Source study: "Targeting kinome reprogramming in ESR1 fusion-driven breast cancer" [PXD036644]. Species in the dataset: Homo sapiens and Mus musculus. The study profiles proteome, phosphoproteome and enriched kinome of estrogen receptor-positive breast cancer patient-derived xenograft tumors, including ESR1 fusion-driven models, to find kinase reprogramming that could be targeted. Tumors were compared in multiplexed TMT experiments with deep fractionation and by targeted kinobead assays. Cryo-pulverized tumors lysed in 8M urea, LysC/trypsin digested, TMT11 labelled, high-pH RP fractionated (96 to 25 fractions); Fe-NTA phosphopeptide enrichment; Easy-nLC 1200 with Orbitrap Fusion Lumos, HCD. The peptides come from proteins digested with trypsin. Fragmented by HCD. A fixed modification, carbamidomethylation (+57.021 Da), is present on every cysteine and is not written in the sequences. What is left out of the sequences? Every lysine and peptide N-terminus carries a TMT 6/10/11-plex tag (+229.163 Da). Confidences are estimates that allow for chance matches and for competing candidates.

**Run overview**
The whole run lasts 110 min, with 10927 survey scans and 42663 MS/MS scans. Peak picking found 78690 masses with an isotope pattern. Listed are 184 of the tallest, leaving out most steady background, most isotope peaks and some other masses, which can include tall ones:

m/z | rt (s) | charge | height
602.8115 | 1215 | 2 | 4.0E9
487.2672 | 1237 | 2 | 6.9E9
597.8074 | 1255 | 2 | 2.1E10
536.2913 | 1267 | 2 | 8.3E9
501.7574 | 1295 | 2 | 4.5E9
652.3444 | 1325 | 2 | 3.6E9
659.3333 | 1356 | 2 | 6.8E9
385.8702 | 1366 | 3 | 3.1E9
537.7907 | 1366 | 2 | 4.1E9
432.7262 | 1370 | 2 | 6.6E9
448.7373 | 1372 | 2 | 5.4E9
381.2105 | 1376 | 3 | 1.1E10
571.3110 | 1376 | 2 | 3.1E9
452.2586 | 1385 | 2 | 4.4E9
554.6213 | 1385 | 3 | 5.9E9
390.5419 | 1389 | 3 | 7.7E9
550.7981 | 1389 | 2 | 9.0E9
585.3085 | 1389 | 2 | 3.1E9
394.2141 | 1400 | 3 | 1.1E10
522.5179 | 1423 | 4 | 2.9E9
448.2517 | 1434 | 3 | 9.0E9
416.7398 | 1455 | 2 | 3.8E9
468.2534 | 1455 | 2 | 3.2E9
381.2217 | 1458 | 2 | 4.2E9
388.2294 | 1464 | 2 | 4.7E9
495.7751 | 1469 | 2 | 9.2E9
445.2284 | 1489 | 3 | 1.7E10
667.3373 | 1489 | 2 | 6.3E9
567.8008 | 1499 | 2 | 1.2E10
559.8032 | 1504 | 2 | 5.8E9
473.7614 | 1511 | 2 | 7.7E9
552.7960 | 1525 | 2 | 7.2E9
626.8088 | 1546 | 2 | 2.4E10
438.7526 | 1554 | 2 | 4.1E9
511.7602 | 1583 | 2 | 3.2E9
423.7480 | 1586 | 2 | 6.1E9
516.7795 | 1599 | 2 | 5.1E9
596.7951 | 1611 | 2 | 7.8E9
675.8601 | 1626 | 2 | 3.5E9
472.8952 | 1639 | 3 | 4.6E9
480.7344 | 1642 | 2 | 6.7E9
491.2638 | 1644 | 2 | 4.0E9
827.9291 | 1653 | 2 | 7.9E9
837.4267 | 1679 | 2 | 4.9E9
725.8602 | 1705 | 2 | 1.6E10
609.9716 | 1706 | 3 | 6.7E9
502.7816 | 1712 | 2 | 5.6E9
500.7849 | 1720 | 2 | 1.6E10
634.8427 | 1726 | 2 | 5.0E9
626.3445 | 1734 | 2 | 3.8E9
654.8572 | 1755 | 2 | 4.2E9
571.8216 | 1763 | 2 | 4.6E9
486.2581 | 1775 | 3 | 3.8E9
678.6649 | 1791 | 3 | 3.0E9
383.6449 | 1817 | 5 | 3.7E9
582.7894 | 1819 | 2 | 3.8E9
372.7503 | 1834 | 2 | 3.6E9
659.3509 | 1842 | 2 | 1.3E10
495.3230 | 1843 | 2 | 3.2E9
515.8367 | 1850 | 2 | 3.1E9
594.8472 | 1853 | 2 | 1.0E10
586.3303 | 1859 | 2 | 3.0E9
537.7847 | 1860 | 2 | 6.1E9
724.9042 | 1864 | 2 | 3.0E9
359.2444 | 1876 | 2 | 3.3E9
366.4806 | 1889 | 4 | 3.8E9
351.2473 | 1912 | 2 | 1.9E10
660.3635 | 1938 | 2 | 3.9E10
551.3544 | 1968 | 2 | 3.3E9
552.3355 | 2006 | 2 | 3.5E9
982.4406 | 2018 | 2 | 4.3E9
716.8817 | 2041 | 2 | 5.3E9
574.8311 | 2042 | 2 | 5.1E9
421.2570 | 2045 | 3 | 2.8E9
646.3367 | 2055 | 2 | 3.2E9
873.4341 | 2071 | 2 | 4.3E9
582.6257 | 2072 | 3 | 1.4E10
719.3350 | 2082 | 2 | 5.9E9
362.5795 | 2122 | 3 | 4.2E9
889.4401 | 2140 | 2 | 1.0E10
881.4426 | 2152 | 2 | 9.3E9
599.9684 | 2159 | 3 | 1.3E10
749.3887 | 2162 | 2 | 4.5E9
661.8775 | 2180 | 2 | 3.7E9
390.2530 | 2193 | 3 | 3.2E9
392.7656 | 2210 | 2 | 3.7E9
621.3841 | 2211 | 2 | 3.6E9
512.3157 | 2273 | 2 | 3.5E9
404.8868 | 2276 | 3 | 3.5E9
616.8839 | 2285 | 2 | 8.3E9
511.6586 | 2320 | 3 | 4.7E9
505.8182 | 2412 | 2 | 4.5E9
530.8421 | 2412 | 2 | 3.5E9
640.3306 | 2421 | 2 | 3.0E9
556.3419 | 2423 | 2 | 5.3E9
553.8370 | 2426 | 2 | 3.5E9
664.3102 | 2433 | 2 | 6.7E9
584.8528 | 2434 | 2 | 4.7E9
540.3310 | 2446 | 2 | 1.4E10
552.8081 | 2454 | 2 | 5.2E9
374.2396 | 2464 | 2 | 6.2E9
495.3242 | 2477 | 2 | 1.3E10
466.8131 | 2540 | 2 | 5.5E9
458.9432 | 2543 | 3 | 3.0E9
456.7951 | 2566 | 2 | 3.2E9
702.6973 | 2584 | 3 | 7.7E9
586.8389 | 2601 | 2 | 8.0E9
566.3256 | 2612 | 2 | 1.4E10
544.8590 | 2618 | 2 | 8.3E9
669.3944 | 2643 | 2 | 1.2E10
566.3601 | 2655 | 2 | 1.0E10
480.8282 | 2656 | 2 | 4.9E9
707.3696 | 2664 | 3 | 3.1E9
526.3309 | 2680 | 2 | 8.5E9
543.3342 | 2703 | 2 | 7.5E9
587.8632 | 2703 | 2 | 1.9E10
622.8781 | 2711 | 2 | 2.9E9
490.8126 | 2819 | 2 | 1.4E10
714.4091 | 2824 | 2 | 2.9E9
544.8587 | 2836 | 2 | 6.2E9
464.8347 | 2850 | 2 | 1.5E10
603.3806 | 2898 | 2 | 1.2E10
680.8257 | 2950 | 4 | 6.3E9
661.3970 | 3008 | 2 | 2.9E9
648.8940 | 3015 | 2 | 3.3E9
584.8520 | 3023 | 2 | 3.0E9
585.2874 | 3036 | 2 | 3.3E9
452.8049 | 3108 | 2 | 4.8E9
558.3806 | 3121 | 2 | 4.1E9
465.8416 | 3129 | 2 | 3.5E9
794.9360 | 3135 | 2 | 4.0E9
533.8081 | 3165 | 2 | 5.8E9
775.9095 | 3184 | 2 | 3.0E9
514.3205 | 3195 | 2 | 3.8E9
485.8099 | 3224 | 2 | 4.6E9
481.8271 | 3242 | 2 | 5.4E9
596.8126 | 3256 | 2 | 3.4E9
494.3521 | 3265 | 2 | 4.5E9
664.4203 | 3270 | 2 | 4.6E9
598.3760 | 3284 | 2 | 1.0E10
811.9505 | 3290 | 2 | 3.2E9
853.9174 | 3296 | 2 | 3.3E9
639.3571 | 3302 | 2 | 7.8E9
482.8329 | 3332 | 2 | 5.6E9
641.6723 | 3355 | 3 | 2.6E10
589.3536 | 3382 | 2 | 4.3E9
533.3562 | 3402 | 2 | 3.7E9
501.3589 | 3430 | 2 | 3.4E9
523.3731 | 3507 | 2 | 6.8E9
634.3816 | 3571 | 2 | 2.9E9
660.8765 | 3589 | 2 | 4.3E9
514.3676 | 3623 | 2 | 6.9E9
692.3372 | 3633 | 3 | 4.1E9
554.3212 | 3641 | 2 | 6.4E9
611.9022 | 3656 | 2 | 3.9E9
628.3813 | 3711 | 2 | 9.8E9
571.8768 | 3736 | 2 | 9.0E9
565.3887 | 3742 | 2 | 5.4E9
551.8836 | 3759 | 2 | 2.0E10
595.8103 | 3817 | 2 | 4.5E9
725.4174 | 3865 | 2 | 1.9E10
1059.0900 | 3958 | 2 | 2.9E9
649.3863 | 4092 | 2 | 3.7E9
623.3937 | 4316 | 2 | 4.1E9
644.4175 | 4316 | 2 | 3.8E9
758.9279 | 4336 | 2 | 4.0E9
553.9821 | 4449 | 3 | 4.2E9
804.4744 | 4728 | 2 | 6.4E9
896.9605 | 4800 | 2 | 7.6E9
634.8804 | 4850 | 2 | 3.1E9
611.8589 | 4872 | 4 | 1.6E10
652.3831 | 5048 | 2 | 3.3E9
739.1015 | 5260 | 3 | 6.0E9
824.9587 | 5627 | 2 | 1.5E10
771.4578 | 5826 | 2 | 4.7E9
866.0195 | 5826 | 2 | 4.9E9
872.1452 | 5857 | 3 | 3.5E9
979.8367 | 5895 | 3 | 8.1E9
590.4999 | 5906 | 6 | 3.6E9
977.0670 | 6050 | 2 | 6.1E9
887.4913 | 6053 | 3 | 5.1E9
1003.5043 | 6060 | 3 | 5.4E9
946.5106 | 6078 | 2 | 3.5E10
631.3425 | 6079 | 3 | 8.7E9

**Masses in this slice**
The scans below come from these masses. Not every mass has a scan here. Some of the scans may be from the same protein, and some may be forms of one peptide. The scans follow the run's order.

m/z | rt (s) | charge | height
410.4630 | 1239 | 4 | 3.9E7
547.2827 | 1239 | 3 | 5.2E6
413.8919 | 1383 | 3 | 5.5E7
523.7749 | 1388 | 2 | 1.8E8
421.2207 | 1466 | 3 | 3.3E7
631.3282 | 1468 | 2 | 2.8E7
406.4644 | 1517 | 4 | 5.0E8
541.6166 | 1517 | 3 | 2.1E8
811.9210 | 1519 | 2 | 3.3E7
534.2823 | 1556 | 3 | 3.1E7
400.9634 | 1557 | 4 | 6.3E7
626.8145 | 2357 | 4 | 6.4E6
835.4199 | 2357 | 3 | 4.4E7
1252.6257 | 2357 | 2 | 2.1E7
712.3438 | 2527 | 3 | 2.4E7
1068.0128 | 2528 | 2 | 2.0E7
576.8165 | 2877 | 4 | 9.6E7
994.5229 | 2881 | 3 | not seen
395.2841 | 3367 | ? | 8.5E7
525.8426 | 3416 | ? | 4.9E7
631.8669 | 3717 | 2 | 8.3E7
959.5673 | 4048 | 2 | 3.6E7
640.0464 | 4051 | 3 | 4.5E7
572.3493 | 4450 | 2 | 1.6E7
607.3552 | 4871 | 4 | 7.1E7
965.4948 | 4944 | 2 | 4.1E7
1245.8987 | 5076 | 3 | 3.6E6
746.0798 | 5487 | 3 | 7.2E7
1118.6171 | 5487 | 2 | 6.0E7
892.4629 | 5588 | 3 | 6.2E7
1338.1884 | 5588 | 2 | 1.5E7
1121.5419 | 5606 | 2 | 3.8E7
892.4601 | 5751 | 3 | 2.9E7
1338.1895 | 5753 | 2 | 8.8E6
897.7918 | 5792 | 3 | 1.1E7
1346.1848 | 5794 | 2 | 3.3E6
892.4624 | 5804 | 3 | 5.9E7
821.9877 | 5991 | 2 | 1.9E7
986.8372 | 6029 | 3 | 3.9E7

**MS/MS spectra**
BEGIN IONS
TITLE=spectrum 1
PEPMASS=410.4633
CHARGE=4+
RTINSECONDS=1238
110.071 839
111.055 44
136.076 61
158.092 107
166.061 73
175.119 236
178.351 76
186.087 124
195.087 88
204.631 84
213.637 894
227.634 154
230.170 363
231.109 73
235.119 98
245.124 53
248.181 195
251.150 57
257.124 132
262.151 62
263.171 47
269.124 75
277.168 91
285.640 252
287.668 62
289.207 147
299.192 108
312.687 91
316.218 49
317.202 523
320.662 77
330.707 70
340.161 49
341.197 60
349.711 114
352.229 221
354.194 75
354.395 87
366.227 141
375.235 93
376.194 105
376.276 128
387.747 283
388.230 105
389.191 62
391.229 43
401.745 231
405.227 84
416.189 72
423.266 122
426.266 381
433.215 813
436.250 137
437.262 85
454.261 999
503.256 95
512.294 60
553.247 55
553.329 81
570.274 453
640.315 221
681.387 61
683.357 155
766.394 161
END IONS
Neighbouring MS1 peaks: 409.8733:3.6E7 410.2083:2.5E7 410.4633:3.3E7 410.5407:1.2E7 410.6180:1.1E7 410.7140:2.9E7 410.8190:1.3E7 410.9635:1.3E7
Annotation: 175.12: y1, 262.15: y2, 376.19: y4, 433.22: y5, 570.27: y6, 285.64: y6^2, 683.36: y7, 317.20: b1, 454.26: b2, 227.63: b2^2, 553.33: b3, 277.17: b3^2, 312.69: b4^2, 681.39: b5, 341.20: b5^2, 405.23: b6^2, 158.09: y1-NH3, 245.12: y2-NH3, 416.19: y5-NH3, 553.25: y6-NH3, 766.39: y8-CH4SO, 436.25: b2-H2O, 289.21: a1, 426.27: a2, 186.09: int. GQ, 195.09: int. HG, 251.15: int. LH, 257.12: int. AGQ, 110.07: H immonium, 230.17: cleaved tag
Candidates, best first:
1) SHVAGQM[Oxidation]LHGGGSR - near certain, 99%

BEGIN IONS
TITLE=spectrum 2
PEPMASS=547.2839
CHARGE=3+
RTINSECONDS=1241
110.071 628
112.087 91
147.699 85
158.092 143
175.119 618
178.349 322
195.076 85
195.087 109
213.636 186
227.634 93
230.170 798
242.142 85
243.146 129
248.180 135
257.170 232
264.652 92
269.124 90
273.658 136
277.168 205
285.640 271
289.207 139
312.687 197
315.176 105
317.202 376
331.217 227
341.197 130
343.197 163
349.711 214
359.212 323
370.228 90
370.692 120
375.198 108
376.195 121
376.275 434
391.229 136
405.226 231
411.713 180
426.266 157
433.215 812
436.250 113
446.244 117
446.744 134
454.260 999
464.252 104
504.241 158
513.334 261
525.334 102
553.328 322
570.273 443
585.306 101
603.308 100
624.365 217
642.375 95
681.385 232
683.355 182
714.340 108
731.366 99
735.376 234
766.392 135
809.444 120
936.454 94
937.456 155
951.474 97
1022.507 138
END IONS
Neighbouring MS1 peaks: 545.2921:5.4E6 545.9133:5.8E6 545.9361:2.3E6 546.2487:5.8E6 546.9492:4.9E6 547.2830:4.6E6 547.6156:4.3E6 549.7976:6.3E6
Annotation: 175.12: y1, 376.20: y4, 433.22: y5, 570.27: y6, 285.64: y6^2, 683.36: y7, 317.20: b1, 454.26: b2, 227.63: b2^2, 553.33: b3, 277.17: b3^2, 624.37: b4, 312.69: b4^2, 681.39: b5, 341.20: b5^2, 809.44: b6, 405.23: b6^2, 158.09: y1-NH3, 766.39: y8-CH4SO, 951.47: y10-CH4SO, 1022.51: y11-CH4SO, 436.25: b2-H2O, 289.21: a1, 426.27: a2, 525.33: a3, 195.09: int. HG, 110.07: H immonium, 112.09: R-NH3 immonium, 230.17: cleaved tag
Candidates, best first:
1) SHVAGQM[Oxidation]LHGGGSR with an M+1 precursor - near certain, 99%

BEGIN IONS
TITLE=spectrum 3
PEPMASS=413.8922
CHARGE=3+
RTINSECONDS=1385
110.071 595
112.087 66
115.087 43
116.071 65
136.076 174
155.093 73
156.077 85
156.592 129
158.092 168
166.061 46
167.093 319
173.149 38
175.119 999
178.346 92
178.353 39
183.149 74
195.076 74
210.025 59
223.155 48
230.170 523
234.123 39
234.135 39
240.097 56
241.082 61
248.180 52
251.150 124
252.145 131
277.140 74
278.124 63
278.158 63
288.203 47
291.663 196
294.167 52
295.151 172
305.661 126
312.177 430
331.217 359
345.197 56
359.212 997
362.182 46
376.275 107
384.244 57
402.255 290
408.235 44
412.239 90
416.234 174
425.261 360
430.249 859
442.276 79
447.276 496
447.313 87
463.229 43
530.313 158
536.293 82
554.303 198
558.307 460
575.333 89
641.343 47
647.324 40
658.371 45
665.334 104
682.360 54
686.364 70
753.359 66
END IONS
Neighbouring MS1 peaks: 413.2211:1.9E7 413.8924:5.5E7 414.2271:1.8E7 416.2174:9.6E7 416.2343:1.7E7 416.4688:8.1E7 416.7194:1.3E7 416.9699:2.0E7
Annotation: 175.12: y1, 312.18: y2, 156.59: y2^2, 425.26: y3, 554.30: y4, 682.36: y5, 359.21: b1, 430.25: b2, 558.31: b3, 686.36: b4, 158.09: y1-NH3, 294.17: y2-H2O, 295.15: y2-NH3, 408.24: y3-NH3, 536.29: y4-H2O, 665.33: y5-NH3, 412.24: b2-H2O, 331.22: a1, 402.26: a2, 530.31: a3, 658.37: a4, 223.16: int. LH-CO, 251.15: int. LH, 110.07: H immonium, 112.09: R-NH3 immonium, 230.17: cleaved tag
Candidates, best first:
1) EAQQELHR - near certain, 99%

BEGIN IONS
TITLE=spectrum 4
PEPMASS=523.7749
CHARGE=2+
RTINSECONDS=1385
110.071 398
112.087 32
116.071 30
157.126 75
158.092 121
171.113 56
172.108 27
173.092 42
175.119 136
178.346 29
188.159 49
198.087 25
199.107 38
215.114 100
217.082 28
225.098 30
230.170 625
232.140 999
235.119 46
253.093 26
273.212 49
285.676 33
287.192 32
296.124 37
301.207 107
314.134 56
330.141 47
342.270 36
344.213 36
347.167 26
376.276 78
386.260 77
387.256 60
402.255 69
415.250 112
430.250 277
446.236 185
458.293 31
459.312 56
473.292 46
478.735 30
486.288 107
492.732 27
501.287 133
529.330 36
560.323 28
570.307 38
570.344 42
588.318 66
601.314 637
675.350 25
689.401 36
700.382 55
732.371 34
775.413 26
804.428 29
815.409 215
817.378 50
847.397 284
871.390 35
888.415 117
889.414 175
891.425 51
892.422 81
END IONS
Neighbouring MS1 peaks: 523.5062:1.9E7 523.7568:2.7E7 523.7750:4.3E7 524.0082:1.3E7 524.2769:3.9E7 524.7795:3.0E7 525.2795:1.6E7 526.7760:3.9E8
Annotation: 175.12: y1, 232.14: y2, 347.17: y3, 446.24: y4, 287.19: b1, 344.21: b2, 415.25: b3, 486.29: b4, 601.31: b5, 700.38: b6, 815.41: b7, 158.09: y1-NH3, 215.11: y2-NH3, 330.14: y3-NH3, 387.26: a3, 458.29: a4, 112.09: R-NH3 immonium, 230.17: cleaved tag
Candidates, best first:
1) GGAADVDGR - near certain, 99%

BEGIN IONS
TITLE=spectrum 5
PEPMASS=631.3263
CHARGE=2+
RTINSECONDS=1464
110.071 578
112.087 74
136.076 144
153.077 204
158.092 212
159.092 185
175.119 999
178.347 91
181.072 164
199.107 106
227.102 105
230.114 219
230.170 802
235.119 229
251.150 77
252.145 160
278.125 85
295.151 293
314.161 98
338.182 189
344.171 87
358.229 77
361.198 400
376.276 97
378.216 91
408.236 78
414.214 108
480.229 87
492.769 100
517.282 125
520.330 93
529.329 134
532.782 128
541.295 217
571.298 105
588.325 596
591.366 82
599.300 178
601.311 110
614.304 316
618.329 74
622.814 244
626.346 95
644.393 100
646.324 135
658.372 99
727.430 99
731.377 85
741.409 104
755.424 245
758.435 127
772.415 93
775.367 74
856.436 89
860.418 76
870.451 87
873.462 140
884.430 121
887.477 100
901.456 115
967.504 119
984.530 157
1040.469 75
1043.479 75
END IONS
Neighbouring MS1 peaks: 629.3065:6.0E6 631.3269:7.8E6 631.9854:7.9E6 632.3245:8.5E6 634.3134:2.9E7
Annotation: 175.12: y1, 361.20: y2, 358.23: b1, 772.42: b4, 901.46: b5, 158.09: y1-NH3, 344.17: y2-NH3, 626.35: b3-NH3, 884.43: b5-NH3, 873.46: a5, 622.81: prec-NH3^2, 112.09: R-NH3 immonium, 159.09: W immonium, 230.17: cleaved tag
Candidates, best first:
1) QREEEWR - very likely, 95%

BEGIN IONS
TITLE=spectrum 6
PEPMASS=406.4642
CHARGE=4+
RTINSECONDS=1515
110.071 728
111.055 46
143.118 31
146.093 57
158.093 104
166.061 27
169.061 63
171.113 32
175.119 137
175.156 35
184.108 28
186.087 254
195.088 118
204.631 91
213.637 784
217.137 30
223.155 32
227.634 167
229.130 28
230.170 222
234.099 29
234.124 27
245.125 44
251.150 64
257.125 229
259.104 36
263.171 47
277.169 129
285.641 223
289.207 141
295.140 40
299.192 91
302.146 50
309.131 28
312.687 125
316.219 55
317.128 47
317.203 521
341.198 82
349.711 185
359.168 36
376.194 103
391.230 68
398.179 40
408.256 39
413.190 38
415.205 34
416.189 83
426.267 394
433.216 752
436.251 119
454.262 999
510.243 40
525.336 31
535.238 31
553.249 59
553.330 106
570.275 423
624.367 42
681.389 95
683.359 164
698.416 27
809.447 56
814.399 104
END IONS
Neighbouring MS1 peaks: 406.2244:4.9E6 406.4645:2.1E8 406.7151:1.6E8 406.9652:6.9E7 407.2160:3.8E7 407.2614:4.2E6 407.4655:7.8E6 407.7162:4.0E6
Compared with scan 1, this peptide measures about 16.00 Da lighter. Shared peaks include scan 1's b5, b5^2, y1, y4, y5, y6, y6^2 and y7.
Annotation: 175.12: y1, 376.19: y4, 433.22: y5, 570.28: y6, 285.64: y6^2, 683.36: y7, 814.40: y8, 317.20: b1, 454.26: b2, 227.63: b2^2, 553.33: b3, 277.17: b3^2, 624.37: b4, 312.69: b4^2, 681.39: b5, 341.20: b5^2, 809.45: b6, 158.09: y1-NH3, 245.13: y2-NH3, 302.15: y3-NH3, 359.17: y4-NH3, 415.21: y5-H2O, 416.19: y5-NH3, 553.25: y6-NH3, 436.25: b2-H2O, 289.21: a1, 426.27: a2, 525.34: a3, 143.12: int. VA-CO, 171.11: int. VA, 186.09: int. GQ, 195.09: int. HG, 223.16: int. LH-CO, 251.15: int. LH, 257.13: int. AGQ, 259.10: int. GGGS, 309.13: int. HGGG, 317.13: int. GQM, 110.07: H immonium, 230.17: cleaved tag
Candidates, best first:
1) SHVAGQMLHGGGSR - near certain, 99%

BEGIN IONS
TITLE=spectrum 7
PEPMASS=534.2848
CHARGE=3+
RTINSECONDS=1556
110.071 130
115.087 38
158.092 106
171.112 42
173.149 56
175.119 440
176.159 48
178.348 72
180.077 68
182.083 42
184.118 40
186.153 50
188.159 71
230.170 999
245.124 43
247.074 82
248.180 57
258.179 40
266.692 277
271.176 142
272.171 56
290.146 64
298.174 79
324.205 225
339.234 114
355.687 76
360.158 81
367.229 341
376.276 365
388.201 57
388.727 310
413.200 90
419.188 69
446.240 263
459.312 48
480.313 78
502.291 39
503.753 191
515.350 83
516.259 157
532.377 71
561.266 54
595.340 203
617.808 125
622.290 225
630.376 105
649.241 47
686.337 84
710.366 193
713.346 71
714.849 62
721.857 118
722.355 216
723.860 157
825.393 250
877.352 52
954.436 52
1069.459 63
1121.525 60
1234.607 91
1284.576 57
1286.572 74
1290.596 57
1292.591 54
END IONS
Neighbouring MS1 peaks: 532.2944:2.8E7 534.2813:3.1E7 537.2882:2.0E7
Annotation: 376.28: y1, 532.38: y2, 266.69: y2^2, 324.21: y3^2, 388.73: y4^2, 446.24: y5^2, 503.75: y6^2, 1121.53: y7, 561.27: y7^2, 1234.61: y8, 617.81: y8^2, 367.23: b1, 184.12: b1^2, 480.31: b2, 595.34: b3, 298.17: b3^2, 710.37: b4, 355.69: b4^2, 825.39: b5, 413.20: b5^2, 954.44: b6, 1069.46: b7, 515.35: y2-NH3, 258.18: y2-NH3^2, 630.38: y3-NH3, 339.23: a1, 110.07: H immonium, 230.17: cleaved tag
Candidates, best first:
1) HLDDDEDRK - very likely, 90%

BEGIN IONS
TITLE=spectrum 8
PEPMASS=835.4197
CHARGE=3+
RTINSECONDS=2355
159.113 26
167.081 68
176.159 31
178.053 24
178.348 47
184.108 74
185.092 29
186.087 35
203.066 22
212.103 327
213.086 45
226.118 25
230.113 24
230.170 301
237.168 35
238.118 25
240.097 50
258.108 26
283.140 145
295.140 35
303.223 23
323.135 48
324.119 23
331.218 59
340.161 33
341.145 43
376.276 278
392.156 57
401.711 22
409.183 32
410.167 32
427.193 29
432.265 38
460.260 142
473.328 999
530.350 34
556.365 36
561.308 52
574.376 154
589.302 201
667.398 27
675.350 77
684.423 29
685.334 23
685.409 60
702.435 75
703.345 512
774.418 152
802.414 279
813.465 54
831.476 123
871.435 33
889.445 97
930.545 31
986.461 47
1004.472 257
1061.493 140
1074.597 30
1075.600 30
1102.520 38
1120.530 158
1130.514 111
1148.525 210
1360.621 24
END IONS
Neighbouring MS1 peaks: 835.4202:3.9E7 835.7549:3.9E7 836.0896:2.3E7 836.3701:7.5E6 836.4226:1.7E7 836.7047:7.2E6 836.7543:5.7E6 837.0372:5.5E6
Annotation: 376.28: y1, 473.33: y2, 237.17: y2^2, 574.38: y3, 702.44: y4, 831.48: y5, 930.55: y6, 1074.60: y8, 331.22: b1, 460.26: b2, 589.30: b3, 703.35: b4, 802.41: b5, 889.45: b6, 1004.47: b7, 1061.49: b8, 1148.53: b9, 556.37: y3-H2O, 684.42: y4-H2O, 685.41: y4-NH3, 813.47: y5-H2O, 685.33: b4-H2O, 871.44: b6-H2O, 986.46: b7-H2O, 1130.51: b9-H2O, 303.22: a1, 432.27: a2, 561.31: a3, 675.35: a4, 774.42: a5, 1120.53: a9, 167.08: int. SP-H2O, 184.11: int. PN-CO, 185.09: int. SP, 186.09: int. NA, 203.07: int. SD, 212.10: int. PN, 230.11: int. QT, 240.10: int. EQ-H2O, 258.11: int. EQ, 283.14: int. PNA, 340.16: int. PNAG, 427.19: int. PNAGS, 230.17: cleaved tag, 1075.60: y8 13C
Candidates, best first:
1) TEENVSDGSPNAGSVEQTPK - near certain, 99%

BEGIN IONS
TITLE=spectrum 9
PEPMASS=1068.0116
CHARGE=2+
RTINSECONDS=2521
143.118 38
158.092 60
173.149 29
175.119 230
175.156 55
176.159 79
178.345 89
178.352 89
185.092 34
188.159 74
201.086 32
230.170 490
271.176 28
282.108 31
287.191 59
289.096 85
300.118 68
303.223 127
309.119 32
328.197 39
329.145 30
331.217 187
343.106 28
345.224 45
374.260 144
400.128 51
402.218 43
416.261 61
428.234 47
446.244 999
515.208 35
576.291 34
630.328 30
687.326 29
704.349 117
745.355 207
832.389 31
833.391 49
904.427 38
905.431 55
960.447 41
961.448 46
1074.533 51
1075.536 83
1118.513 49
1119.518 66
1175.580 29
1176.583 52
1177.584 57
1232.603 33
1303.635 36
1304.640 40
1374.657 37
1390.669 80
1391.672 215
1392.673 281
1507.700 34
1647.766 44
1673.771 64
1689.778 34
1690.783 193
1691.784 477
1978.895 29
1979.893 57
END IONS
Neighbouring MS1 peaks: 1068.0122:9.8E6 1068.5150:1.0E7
Annotation: 175.12: y1, 345.22: y3, 416.26: y4, 576.29: y5, 704.35: y6, 833.39: y7, 904.43: y8, 1074.53: y10, 1175.58: y11, 1303.64: y12, 1390.67: y13, 1689.78: y16, 331.22: b1, 446.24: b2, 630.33: b4, 745.36: b5, 832.39: b6, 960.45: b7, 1118.51: b9, 158.09: y1-NH3, 271.18: y2-NH3, 328.20: y3-NH3, 687.33: y6-NH3, 428.23: b2-H2O, 303.22: a1, 185.09: int. PS, 201.09: int. AE, 282.11: int. DPS-H2O, 289.10: int. QC, 300.12: int. DPS, 329.15: int. AEQ, 515.21: int. PSDSQ, 230.17: cleaved tag, 961.45: b7 13C, 1119.52: b9 13C, 1304.64: y12 13C
Candidates, best first:
1) TDPSDSQTGLAEQCAGIR - near certain, 99%

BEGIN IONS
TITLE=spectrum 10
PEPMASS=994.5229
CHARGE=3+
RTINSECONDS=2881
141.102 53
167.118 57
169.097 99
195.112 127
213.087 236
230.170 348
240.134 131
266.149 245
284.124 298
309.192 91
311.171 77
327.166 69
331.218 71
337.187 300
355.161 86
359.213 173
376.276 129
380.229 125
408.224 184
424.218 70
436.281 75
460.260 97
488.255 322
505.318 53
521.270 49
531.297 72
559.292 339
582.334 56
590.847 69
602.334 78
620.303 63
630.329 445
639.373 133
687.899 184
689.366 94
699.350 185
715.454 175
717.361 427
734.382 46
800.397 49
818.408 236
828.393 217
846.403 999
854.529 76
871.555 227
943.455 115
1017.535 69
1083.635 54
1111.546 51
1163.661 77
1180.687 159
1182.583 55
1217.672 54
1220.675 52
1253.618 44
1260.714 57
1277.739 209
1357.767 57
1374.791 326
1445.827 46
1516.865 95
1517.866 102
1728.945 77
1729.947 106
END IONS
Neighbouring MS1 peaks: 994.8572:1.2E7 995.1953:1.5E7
Annotation: 376.28: y1, 505.32: y2, 715.45: y4, 871.56: y5, 436.28: y5^2, 1083.64: y7, 1180.69: y8, 590.85: y8^2, 1277.74: y9, 639.37: y9^2, 1374.79: y10, 687.90: y10^2, 1445.83: y11, 1516.87: y12, 1728.95: y14, 359.21: b1, 488.26: b2, 559.29: b3, 630.33: b4, 717.36: b5, 846.40: b6, 943.46: b7, 1111.55: b9, 1182.58: b10, 1253.62: b11, 854.53: y5-NH3, 1163.66: y8-NH3, 582.33: y8-NH3^2, 1260.71: y9-NH3, 1357.77: y10-NH3, 699.35: b5-H2O, 828.39: b6-H2O, 331.22: a1, 460.26: a2, 531.30: a3, 602.33: a4, 689.37: a5, 818.41: a6, 141.10: int. PA-CO, 167.12: int. PP-CO, 169.10: int. PA, 195.11: int. PP, 213.09: int. PD, 240.13: int. PAA, 266.15: int. PPA, 284.12: int. APD, 311.17: int. PAAA, 337.19: int. PPAA, 355.16: int. AAPD, 408.22: int. PPAAA, 230.17: cleaved tag, 1517.87: y12 13C, 1729.95: y14 13C
Candidates, best first:
1) EEAASEPPAAAPDAAPPPPDRPIEK - near certain, 99%

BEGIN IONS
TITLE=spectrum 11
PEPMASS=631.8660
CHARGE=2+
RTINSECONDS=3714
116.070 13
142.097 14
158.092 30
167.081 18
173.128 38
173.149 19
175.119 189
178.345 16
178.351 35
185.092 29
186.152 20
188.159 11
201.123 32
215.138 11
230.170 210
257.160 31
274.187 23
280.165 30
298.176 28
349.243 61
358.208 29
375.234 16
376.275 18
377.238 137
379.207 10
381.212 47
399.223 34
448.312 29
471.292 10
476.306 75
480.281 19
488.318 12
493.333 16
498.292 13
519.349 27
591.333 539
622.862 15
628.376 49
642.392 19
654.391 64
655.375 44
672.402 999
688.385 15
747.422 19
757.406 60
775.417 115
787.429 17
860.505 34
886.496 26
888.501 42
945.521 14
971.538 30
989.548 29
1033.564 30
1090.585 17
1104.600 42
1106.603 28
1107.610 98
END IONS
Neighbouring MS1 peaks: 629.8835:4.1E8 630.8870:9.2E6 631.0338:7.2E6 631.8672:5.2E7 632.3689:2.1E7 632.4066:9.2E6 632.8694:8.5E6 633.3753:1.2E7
Annotation: 175.12: y1, 274.19: y2, 375.23: y3, 488.32: y4, 672.40: y6, 787.43: y7, 886.50: y8, 377.24: b1, 476.31: b2, 591.33: b3, 688.39: b4, 775.42: b5, 888.50: b6, 989.55: b7, 158.09: y1-NH3, 257.16: y2-NH3, 358.21: y3-NH3, 471.29: y4-NH3, 654.39: y6-H2O, 655.38: y6-NH3, 757.41: b5-H2O, 971.54: b7-H2O, 349.24: a1, 448.31: a2, 747.42: a5, 860.51: a6, 622.86: prec-H2O^2, 167.08: int. PS-H2O, 173.13: int. SL-CO, 185.09: int. PS, 201.12: int. SL, 215.14: int. LT, 280.17: int. PSL-H2O, 298.18: int. PSL, 399.22: int. PSLT, 498.29: int. PSLTV, 230.17: cleaved tag
Candidates, best first:
1) FVDPSLTVR - near certain, 99%

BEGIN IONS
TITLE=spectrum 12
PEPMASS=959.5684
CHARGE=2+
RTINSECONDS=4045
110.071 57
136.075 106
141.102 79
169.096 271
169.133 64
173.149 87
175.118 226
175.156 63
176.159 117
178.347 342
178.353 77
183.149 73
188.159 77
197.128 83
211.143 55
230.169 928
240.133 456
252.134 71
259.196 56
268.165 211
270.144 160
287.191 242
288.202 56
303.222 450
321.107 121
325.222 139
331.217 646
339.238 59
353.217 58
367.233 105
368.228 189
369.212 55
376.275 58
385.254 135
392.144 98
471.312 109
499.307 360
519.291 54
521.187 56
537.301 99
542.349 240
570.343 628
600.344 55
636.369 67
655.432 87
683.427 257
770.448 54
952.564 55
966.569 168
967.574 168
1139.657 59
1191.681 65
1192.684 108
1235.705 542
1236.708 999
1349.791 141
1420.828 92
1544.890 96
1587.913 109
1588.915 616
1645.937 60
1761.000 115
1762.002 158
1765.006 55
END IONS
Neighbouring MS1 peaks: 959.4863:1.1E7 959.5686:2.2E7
Annotation: 175.12: y1, 288.20: y2, 385.25: y3, 600.34: y5, 770.45: y7, 966.57: y9, 1235.71: y12, 1587.91: y16, 331.22: b1, 499.31: b3, 570.34: b4, 683.43: b5, 952.56: b8, 368.23: y3-NH3, 303.22: a1, 471.31: a3, 542.35: a4, 655.43: a5, 240.13: int. PAA, 252.13: int. PAT-H2O, 268.17: int. PVA, 270.14: int. PAT, 353.22: int. PAAI, 367.23: int. PVAV, 369.21: int. ATPV, 537.30: int. PATPVA, 230.17: cleaved tag, 967.57: y9 13C
Candidates, best first:
1) TPAAIPATPVAVSQPIR - near certain, 99%

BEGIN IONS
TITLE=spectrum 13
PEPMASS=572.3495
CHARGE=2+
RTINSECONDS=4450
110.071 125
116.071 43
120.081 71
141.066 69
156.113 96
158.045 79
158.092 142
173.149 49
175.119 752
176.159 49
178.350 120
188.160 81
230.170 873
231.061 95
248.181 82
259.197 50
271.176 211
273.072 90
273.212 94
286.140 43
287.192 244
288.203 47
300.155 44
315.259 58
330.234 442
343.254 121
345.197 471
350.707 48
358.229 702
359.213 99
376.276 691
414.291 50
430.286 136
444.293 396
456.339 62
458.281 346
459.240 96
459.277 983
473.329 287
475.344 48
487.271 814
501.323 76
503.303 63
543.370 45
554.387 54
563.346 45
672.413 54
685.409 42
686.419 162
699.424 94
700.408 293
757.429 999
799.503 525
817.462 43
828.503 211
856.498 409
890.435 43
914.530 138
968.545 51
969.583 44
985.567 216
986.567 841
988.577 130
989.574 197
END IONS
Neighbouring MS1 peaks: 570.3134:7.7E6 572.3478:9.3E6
Annotation: 175.12: y1, 288.20: y2, 444.29: y4, 686.42: y6, 799.50: y7, 345.20: b1, 458.28: b2, 700.41: b4, 757.43: b5, 856.50: b6, 969.58: b7, 158.09: y1-NH3, 271.18: y2-NH3, 430.29: a2, 543.37: a3, 672.41: a4, 828.50: a6, 563.35: prec-H2O^2, 286.14: int. EGV, 300.16: int. LEG, 230.17: cleaved tag
Candidates, best first:
1) DILEGVLR - near certain, 98%

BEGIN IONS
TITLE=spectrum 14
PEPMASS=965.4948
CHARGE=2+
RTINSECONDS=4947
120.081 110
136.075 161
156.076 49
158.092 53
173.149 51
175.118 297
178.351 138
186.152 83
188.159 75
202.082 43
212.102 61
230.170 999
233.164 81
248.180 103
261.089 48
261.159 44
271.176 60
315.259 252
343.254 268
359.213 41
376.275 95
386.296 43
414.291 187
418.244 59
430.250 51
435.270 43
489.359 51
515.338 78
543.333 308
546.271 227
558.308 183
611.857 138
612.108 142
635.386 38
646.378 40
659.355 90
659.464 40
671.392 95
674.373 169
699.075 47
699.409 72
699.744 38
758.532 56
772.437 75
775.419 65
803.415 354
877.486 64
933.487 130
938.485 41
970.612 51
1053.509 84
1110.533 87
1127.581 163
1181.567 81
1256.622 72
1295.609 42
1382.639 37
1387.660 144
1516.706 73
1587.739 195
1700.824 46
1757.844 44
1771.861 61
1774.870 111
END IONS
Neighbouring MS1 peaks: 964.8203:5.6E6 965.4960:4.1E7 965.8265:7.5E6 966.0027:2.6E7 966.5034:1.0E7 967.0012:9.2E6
Annotation: 175.12: y1, 435.27: y3, 635.39: y5, 877.49: y8, 1127.58: y10, 1256.62: y11, 1387.66: y12, 1516.71: y13, 1587.74: y14, 343.25: b1, 414.29: b2, 543.33: b3, 674.37: b4, 803.42: b5, 1053.51: b7, 1110.53: b8, 1181.57: b9, 1295.61: b10, 1382.64: b11, 158.09: y1-NH3, 271.18: y2-NH3, 418.24: y3-NH3, 315.26: a1, 386.30: a2, 515.34: a3, 646.38: a4, 775.42: a5, 202.08: int. NS, 233.16: int. IF-CO, 261.09: int. EM, 261.16: int. IF, 120.08: F immonium, 136.08: Y immonium, 230.17: cleaved tag
Candidates, best first:
1) IAEMEYSGANSIFLR - near certain, 99%
Another precursor seems to contribute: NSDLLTSPDVGLLK/2 at m/z 965.57, with 376.28: y1, 489.36: y2, 546.27: b3, 659.36: b4, 659.46: y4, 758.53: y5, 772.44: b5, 970.61: y7

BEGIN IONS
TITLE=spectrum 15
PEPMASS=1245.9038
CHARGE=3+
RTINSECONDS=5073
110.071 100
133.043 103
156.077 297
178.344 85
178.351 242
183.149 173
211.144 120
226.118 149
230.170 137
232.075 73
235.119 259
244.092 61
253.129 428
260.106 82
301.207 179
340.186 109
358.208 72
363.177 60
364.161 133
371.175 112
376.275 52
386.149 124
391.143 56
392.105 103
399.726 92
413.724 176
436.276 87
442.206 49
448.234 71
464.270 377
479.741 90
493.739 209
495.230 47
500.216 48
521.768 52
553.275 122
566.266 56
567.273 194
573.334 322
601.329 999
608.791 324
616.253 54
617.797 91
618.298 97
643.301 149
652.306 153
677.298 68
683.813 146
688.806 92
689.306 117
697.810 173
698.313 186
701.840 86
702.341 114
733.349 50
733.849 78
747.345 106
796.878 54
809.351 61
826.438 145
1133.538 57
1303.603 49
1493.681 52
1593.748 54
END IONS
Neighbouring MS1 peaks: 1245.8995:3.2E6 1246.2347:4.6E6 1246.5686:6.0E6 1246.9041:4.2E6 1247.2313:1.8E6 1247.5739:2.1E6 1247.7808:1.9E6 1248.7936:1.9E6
Annotation: 156.08: y1, 253.13: y2, 495.23: y4, 566.27: y5, 809.35: y7, 301.21: b1, 464.27: b2, 601.33: b3, 826.44: b5, 413.72: b5^2, 493.74: b6^2, 1133.54: b7, 567.27: b7^2, 617.80: b8^2, 697.81: b9^2, 1493.68: b10, 747.35: b10^2, 796.88: b11^2, 235.12: y2-H2O, 363.18: y3-H2O, 364.16: y3-NH3, 677.30: y6-NH3, 608.79: b8-H2O^2, 688.81: b9-H2O^2, 436.28: a2, 573.33: a3, 183.15: int. PL-CO, 211.14: int. PL, 226.12: int. PQ, 232.08: int. CA, 244.09: int. DQ, 260.11: int. CV, 340.19: int. PLE, 371.18: int. CPL, 386.15: int. PQC, 392.11: int. CAC, 442.21: int. QANQ, 500.22: int. CPLE, 110.07: H immonium, 133.04: C(cam) immonium, 230.17: cleaved tag, 618.30: b8^2 13C, 689.31: b9-H2O^2 13C, 698.31: b9^2 13C
Candidates, best first:
1) AYHPQCFTCVVCACPLEGTSFIVDQANQPH - near certain, 99%

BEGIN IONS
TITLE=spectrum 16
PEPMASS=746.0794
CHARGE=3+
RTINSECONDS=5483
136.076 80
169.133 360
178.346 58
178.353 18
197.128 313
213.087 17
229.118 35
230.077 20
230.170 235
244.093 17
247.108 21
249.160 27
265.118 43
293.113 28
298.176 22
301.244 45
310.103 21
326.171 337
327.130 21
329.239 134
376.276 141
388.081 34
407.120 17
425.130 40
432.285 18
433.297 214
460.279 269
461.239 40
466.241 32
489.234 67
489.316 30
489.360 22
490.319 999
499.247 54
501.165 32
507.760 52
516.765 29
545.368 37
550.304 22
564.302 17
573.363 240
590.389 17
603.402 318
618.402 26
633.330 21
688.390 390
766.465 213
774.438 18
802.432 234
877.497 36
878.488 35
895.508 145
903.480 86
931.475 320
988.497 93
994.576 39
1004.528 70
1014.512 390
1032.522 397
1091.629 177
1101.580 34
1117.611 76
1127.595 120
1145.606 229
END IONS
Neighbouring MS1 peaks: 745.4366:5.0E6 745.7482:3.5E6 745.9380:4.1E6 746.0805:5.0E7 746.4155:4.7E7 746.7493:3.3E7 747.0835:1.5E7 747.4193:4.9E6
Annotation: 376.28: y1, 433.30: y2, 490.32: y3, 603.40: y4, 766.47: y5, 895.51: y6, 994.58: y7, 1091.63: y8, 329.24: b1, 460.28: b2, 573.36: b3, 688.39: b4, 802.43: b5, 931.48: b6, 1032.52: b7, 1145.61: b8, 877.50: y6-H2O, 878.49: y6-NH3, 1014.51: b7-H2O, 1127.60: b8-H2O, 301.24: a1, 432.29: a2, 545.37: a3, 774.44: a5, 903.48: a6, 1004.53: a7, 1117.61: a8, 169.13: int. PV-CO, 197.13: int. PV, 229.12: int. ID, 230.08: int. DN, 244.09: int. NE, 265.12: int. EY-CO, 293.11: int. EY, 326.17: int. PVE, 489.23: int. PVEY, 136.08: Y immonium, 230.17: cleaved tag
Candidates, best first:
1) VMIDNETLPVEYLGGK - near certain, 99%

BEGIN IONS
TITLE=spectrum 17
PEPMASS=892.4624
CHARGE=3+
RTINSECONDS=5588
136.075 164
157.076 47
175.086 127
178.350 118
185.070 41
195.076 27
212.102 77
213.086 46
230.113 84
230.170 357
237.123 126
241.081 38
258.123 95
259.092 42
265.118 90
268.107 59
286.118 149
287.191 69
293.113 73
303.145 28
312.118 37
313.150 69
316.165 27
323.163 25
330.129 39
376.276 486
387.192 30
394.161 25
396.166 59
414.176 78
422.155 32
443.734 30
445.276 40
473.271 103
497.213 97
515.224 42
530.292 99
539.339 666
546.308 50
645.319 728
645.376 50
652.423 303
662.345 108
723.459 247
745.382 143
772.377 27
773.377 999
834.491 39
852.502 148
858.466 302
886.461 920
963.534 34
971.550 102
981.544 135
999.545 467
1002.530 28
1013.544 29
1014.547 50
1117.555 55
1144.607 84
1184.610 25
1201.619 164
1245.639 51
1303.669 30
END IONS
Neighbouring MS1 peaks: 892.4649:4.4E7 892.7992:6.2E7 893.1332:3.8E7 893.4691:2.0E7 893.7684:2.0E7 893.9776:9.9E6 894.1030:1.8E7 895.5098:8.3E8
Annotation: 376.28: y1, 539.34: y2, 652.42: y3, 723.46: y4, 852.50: y5, 981.54: y6, 1144.61: y7, 287.19: b1, 473.27: b2, 530.29: b3, 645.32: b4, 773.38: b5, 886.46: b6, 999.55: b7, 1201.62: b8, 834.49: y5-H2O, 963.53: y6-H2O, 445.28: a2, 745.38: a5, 858.47: a6, 971.55: a7, 212.10: int. TQ-H2O, 230.11: int. TQ, 237.12: int. TY-CO, 241.08: int. EE-H2O, 259.09: int. EE, 265.12: int. TY, 293.11: int. YE, 312.12: int. EEA-H2O, 316.17: int. IW[Oxidation], 330.13: int. EEA, 394.16: int. TYE, 422.16: int. YEE, 136.08: Y immonium, 230.17: cleaved tag
Candidates, best first:
1) GWGDQLIW[Oxidation]TQTYEEALYK - very likely, 90%

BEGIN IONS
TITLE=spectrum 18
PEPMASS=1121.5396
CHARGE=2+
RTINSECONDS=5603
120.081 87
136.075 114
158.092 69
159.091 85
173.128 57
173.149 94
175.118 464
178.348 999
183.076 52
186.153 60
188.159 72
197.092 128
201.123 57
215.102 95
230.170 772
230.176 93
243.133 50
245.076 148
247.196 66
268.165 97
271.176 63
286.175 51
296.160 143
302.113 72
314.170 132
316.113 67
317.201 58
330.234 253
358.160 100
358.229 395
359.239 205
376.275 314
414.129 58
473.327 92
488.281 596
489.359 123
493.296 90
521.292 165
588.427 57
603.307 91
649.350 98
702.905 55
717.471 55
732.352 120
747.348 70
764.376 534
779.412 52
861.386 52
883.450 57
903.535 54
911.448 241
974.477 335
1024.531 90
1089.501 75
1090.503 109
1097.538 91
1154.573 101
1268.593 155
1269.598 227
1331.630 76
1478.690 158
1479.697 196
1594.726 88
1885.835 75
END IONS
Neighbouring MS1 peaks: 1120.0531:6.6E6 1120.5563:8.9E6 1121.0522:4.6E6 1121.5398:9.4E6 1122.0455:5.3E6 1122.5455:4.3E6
Annotation: 175.12: y1, 359.24: y3, 488.28: y4, 603.31: y5, 732.35: y6, 861.39: y7, 974.48: y8, 1089.50: y9, 1331.63: y11, 1478.69: y12, 358.23: b1, 521.29: b2, 649.35: b3, 764.38: b4, 911.45: b5, 1024.53: b6, 1268.59: b8, 158.09: y1-NH3, 271.18: y2-NH3, 747.35: b4-NH3, 330.23: a1, 493.30: a2, 883.45: a5, 243.13: int. LE, 245.08: int. ED, 296.16: int. EAI-H2O, 314.17: int. EAI, 316.11: int. DEA, 358.16: int. LED, 120.08: F immonium, 136.08: Y immonium, 230.17: cleaved tag, 1269.60: b8 13C, 1479.70: y12 13C
Candidates, best first:
1) QYQDFLEDLEEDEAIR - near certain, 99%

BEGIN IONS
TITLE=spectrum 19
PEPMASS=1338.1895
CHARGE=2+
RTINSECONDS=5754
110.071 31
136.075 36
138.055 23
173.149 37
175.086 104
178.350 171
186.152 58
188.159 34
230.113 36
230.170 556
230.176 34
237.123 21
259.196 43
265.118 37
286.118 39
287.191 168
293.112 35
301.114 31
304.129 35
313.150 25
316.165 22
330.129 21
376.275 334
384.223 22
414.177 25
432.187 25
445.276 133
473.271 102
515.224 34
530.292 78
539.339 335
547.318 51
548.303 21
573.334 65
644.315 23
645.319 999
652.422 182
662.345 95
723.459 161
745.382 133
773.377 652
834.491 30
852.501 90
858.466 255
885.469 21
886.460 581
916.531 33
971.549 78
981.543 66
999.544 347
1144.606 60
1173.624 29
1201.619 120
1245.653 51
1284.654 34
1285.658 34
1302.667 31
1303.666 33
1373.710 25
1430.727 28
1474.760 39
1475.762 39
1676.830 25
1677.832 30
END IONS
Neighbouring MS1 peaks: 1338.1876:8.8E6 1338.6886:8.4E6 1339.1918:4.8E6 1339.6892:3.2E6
The same neutral mass as scan 17, in a different charge state, but 3 min later. The peaks in common include that scan's b8, y1, y2, y3, y4, y5, y6 and y7.
Annotation: 376.28: y1, 539.34: y2, 652.42: y3, 723.46: y4, 852.50: y5, 981.54: y6, 1144.61: y7, 1245.65: y8, 1373.71: y9, 1474.76: y10, 1676.83: y11, 287.19: b1, 473.27: b2, 530.29: b3, 645.32: b4, 773.38: b5, 886.46: b6, 999.54: b7, 1201.62: b8, 1302.67: b9, 1430.73: b10, 834.49: y5-H2O, 1284.65: b9-H2O, 259.20: a1, 445.28: a2, 745.38: a5, 858.47: a6, 971.55: a7, 1173.62: a8, 230.11: int. TQ, 237.12: int. TY-CO, 265.12: int. TY, 286.12: int. W[Oxidation]T-H2O, 293.11: int. YE, 301.11: int. GDQ, 304.13: int. W[Oxidation]T, 316.17: int. IW[Oxidation], 330.13: int. EEA, 414.18: int. W[Oxidation]TQ-H2O, 432.19: int. W[Oxidation]TQ, 136.08: Y immonium, 230.17: cleaved tag, 1285.66: b9-H2O 13C, 1303.67: b9 13C, 1475.76: y10 13C, 1677.83: y11 13C
Candidates, best first:
1) GWGDQLIW[Oxidation]TQTYEEALYK - very likely, 90%

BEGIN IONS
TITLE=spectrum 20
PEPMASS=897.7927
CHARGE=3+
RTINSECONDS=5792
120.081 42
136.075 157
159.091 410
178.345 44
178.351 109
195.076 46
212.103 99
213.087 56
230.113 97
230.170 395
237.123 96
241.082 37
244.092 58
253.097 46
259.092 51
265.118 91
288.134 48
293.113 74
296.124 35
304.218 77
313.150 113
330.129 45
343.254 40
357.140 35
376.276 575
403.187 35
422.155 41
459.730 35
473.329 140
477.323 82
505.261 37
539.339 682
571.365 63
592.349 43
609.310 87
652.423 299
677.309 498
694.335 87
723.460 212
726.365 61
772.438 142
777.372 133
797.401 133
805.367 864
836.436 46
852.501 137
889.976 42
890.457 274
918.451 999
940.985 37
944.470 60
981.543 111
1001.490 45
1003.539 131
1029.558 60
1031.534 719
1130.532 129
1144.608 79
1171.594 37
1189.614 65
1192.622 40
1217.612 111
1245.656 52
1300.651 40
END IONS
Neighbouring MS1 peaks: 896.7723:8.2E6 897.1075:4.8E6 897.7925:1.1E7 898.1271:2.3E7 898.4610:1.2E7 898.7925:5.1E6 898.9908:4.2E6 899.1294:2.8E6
Against scan 17, the neutral mass is about 15.99 Da heavier. The peaks in common include that scan's y1, y2, y3, y4, y5, y6 and y7. Moved by the same mass: that scan's b8 to 1217.61.
Annotation: 376.28: y1, 539.34: y2, 652.42: y3, 723.46: y4, 852.50: y5, 981.54: y6, 1144.61: y7, 1245.66: y8, 505.26: b2, 677.31: b4, 805.37: b5, 918.45: b6, 1031.53: b7, 1217.61: b8, 1300.65: b9-H2O, 777.37: a5, 890.46: a6, 1003.54: a7, 1189.61: a8, 212.10: int. TQ-H2O, 230.11: int. TQ, 237.12: int. TY-CO, 241.08: int. EE-H2O, 244.09: int. DQ, 259.09: int. EE, 265.12: int. TY, 288.13: int. WT, 293.11: int. YE, 330.13: int. EEA, 422.16: int. YEE, 136.08: Y immonium, 159.09: W immonium, 230.17: cleaved tag
Candidates, best first:
1) GW[Dioxidation]GDQLIWTQTYEEALYK - very likely, 90%

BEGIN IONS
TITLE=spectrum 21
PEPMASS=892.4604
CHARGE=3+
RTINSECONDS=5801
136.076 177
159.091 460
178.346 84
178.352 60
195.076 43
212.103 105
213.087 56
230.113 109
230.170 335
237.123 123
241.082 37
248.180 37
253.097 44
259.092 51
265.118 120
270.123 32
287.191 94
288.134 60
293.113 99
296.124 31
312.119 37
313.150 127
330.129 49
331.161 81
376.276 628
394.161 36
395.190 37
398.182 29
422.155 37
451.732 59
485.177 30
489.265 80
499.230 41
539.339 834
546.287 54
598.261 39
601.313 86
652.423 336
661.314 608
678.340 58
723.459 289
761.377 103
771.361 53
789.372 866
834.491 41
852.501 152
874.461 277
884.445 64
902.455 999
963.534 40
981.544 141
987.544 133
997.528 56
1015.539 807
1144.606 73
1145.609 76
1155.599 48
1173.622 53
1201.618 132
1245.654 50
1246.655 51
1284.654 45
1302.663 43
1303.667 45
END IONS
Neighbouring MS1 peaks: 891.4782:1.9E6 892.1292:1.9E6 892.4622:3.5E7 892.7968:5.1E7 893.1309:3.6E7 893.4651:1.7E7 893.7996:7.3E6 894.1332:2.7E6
The same neutral mass as scan 19, in a different charge state. A modification may sit on another residue here, which would move the fragments between the two sites. The peaks in common include that scan's y1, y2, y3, y4, y5, y6, y7 and y8.
Annotation: 376.28: y1, 539.34: y2, 652.42: y3, 723.46: y4, 852.50: y5, 981.54: y6, 1144.61: y7, 1245.65: y8, 287.19: b1, 489.27: b2, 546.29: b3, 661.31: b4, 789.37: b5, 902.46: b6, 1015.54: b7, 1201.62: b8, 1302.66: b9, 834.49: y5-H2O, 963.53: y6-H2O, 771.36: b5-H2O, 884.45: b6-H2O, 997.53: b7-H2O, 1284.65: b9-H2O, 761.38: a5, 874.46: a6, 987.54: a7, 1173.62: a8, 212.10: int. TQ-H2O, 230.11: int. TQ, 237.12: int. TY-CO, 241.08: int. EE-H2O, 259.09: int. EE, 265.12: int. TY, 270.12: int. WT-H2O, 288.13: int. WT, 293.11: int. YE, 312.12: int. EEA-H2O, 313.15: int. TQT-H2O, 330.13: int. EEA, 331.16: int. TQT, 394.16: int. TYE, 422.16: int. YEE, 136.08: Y immonium, 159.09: W immonium, 230.17: cleaved tag, 1145.61: y7 13C, 1246.66: y8 13C, 1303.67: b9 13C
Candidates, best first:
1) GW[Oxidation]GDQLIWTQTYEEALYK - very likely, 90%

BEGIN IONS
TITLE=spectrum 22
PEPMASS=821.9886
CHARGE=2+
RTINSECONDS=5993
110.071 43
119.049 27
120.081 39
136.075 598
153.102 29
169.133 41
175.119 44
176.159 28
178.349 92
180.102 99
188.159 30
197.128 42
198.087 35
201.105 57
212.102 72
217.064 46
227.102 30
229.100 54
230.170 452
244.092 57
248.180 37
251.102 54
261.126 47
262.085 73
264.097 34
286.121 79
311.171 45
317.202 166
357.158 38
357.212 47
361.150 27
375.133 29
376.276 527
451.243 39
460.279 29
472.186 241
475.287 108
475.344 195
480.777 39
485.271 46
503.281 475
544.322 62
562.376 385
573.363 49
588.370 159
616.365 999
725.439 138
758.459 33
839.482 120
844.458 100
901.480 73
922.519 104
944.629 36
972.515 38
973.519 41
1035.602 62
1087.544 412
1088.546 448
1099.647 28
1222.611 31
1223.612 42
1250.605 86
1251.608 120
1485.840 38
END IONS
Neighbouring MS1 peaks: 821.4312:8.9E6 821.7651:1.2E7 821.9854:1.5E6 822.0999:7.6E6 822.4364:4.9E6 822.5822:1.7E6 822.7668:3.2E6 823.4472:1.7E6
Annotation: 175.12: y1, 544.32: b3, 758.46: b5, 1099.65: b8, 485.27: y8-NH3^2, 230.17: cleaved tag
Candidates, best first:
1) NSLLTILDQLQR - toss-up, 55%
2) TIRAPAMRTLQR - long shot, 10%
Another precursor seems to contribute: SWLPMGADYIIM[Oxidation]NYSVK/3 at m/z 821.43, with 376.28: y1, 475.34: y2, 503.28: b2, 562.38: y3, 616.37: b3, 725.44: y4, 839.48: y5, 844.46: b5, 901.48: b6, 972.52: b7, 1087.54: b8, 1250.61: b9

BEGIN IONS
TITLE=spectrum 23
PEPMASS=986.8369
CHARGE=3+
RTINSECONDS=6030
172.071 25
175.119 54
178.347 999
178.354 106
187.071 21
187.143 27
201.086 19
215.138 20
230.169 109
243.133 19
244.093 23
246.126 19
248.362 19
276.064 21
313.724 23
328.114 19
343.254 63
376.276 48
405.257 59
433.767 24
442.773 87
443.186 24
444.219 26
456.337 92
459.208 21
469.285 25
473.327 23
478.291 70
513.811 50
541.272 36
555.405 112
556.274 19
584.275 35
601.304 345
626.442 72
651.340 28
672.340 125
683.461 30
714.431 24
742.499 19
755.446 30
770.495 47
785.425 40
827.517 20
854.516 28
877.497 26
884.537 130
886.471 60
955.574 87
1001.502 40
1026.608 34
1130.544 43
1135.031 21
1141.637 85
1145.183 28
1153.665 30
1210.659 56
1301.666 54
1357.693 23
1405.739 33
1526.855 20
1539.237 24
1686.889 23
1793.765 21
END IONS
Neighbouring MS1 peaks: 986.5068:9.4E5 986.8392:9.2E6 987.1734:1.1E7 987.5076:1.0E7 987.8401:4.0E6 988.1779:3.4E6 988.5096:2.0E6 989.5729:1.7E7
Annotation: none
Candidates, best first: not identified

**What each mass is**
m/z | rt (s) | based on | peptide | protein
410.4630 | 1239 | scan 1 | SHVAGQM[Oxidation]LHGGGSR | CRAT
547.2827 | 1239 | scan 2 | SHVAGQM[Oxidation]LHGGGSR with an M+1 precursor | CRAT
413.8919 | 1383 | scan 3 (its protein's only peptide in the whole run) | EAQQELHR | OSBPL5 (rests on one peptide)
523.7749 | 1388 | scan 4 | GGAADVDGR | AFDN
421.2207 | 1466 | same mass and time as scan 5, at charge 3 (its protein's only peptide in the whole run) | QREEEWR | CDC37L1 (rests on one peptide)
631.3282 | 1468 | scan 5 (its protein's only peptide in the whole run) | QREEEWR | CDC37L1 (rests on one peptide)
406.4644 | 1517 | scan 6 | SHVAGQMLHGGGSR | CRAT
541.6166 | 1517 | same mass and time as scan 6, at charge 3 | SHVAGQMLHGGGSR | CRAT
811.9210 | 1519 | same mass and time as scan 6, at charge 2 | SHVAGQMLHGGGSR | CRAT
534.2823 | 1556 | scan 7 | HLDDDEDRK | CASC3
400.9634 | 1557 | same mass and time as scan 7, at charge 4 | HLDDDEDRK | CASC3
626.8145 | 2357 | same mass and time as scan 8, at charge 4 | TEENVSDGSPNAGSVEQTPK | CDKN1B
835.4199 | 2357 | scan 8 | TEENVSDGSPNAGSVEQTPK | CDKN1B
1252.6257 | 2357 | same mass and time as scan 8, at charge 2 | TEENVSDGSPNAGSVEQTPK | CDKN1B
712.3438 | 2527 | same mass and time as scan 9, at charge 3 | TDPSDSQTGLAEQCAGIR | CDKN1B
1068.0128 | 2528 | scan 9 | TDPSDSQTGLAEQCAGIR | CDKN1B
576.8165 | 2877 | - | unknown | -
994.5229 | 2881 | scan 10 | EEAASEPPAAAPDAAPPPPDRPIEK | CASC3
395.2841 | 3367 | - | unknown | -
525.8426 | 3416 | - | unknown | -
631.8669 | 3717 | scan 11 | FVDPSLTVR | AGR2 (or a close relative)
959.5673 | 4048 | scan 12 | TPAAIPATPVAVSQPIR | AFDN
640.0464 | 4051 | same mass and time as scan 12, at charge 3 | TPAAIPATPVAVSQPIR | AFDN
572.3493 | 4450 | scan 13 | DILEGVLR | DYNC2H1
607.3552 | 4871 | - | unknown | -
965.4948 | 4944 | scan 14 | IAEMEYSGANSIFLR | BYSL
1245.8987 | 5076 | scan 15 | AYHPQCFTCVVCACPLEGTSFIVDQANQPH | Zyx
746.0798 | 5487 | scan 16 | VMIDNETLPVEYLGGK | CRAT
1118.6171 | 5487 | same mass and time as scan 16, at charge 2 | VMIDNETLPVEYLGGK | CRAT
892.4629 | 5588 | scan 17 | GWGDQLIW[Oxidation]TQTYEEALYK | AGR2
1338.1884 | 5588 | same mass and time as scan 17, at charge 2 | GWGDQLIW[Oxidation]TQTYEEALYK | AGR2
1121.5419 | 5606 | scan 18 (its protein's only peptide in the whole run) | QYQDFLEDLEEDEAIR | NMD3 (rests on one peptide)
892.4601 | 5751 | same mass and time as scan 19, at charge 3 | GWGDQLIW[Oxidation]TQTYEEALYK | AGR2
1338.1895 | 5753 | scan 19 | GWGDQLIW[Oxidation]TQTYEEALYK | AGR2
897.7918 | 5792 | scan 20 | GW[Dioxidation]GDQLIWTQTYEEALYK | AGR2
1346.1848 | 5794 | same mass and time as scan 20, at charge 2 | GW[Dioxidation]GDQLIWTQTYEEALYK | AGR2
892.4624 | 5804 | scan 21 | GW[Oxidation]GDQLIWTQTYEEALYK | AGR2
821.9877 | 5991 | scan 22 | NSLLTILDQLQR (uncertain) | DYNC2H1, if the peptide is right
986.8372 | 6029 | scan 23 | unknown | -

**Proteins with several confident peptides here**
- Scans 1, 2, 6 and 16: 2 peptides of Carnitine O-acetyltransferase (CRAT, P43155). These scans cover residues 151-166 and 302-315 of its 626 residues.
- Scans 4 and 12: 2 peptides of Afadin (AFDN, P55196). These scans cover residues 1043-1051 and 1345-1361 of its 1824 residues.
- Scans 7 and 10: 2 peptides of Protein CASC3 (CASC3, O15234). These scans cover residues 169-177 and 377-401 of its 703 residues.
- Scans 8 and 9: 2 peptides of Cyclin-dependent kinase inhibitor 1B (CDKN1B, P46527). These scans cover residues 135-152 and 170-189 of its 198 residues.
- Scans 11, 17, 19, 20 and 21: 2 peptides of Anterior gradient protein 2 homolog (AGR2, O95994). These scans cover residues 47-64 and 130-138 of its 175 residues. 1 of the peptides could also come from a close relative.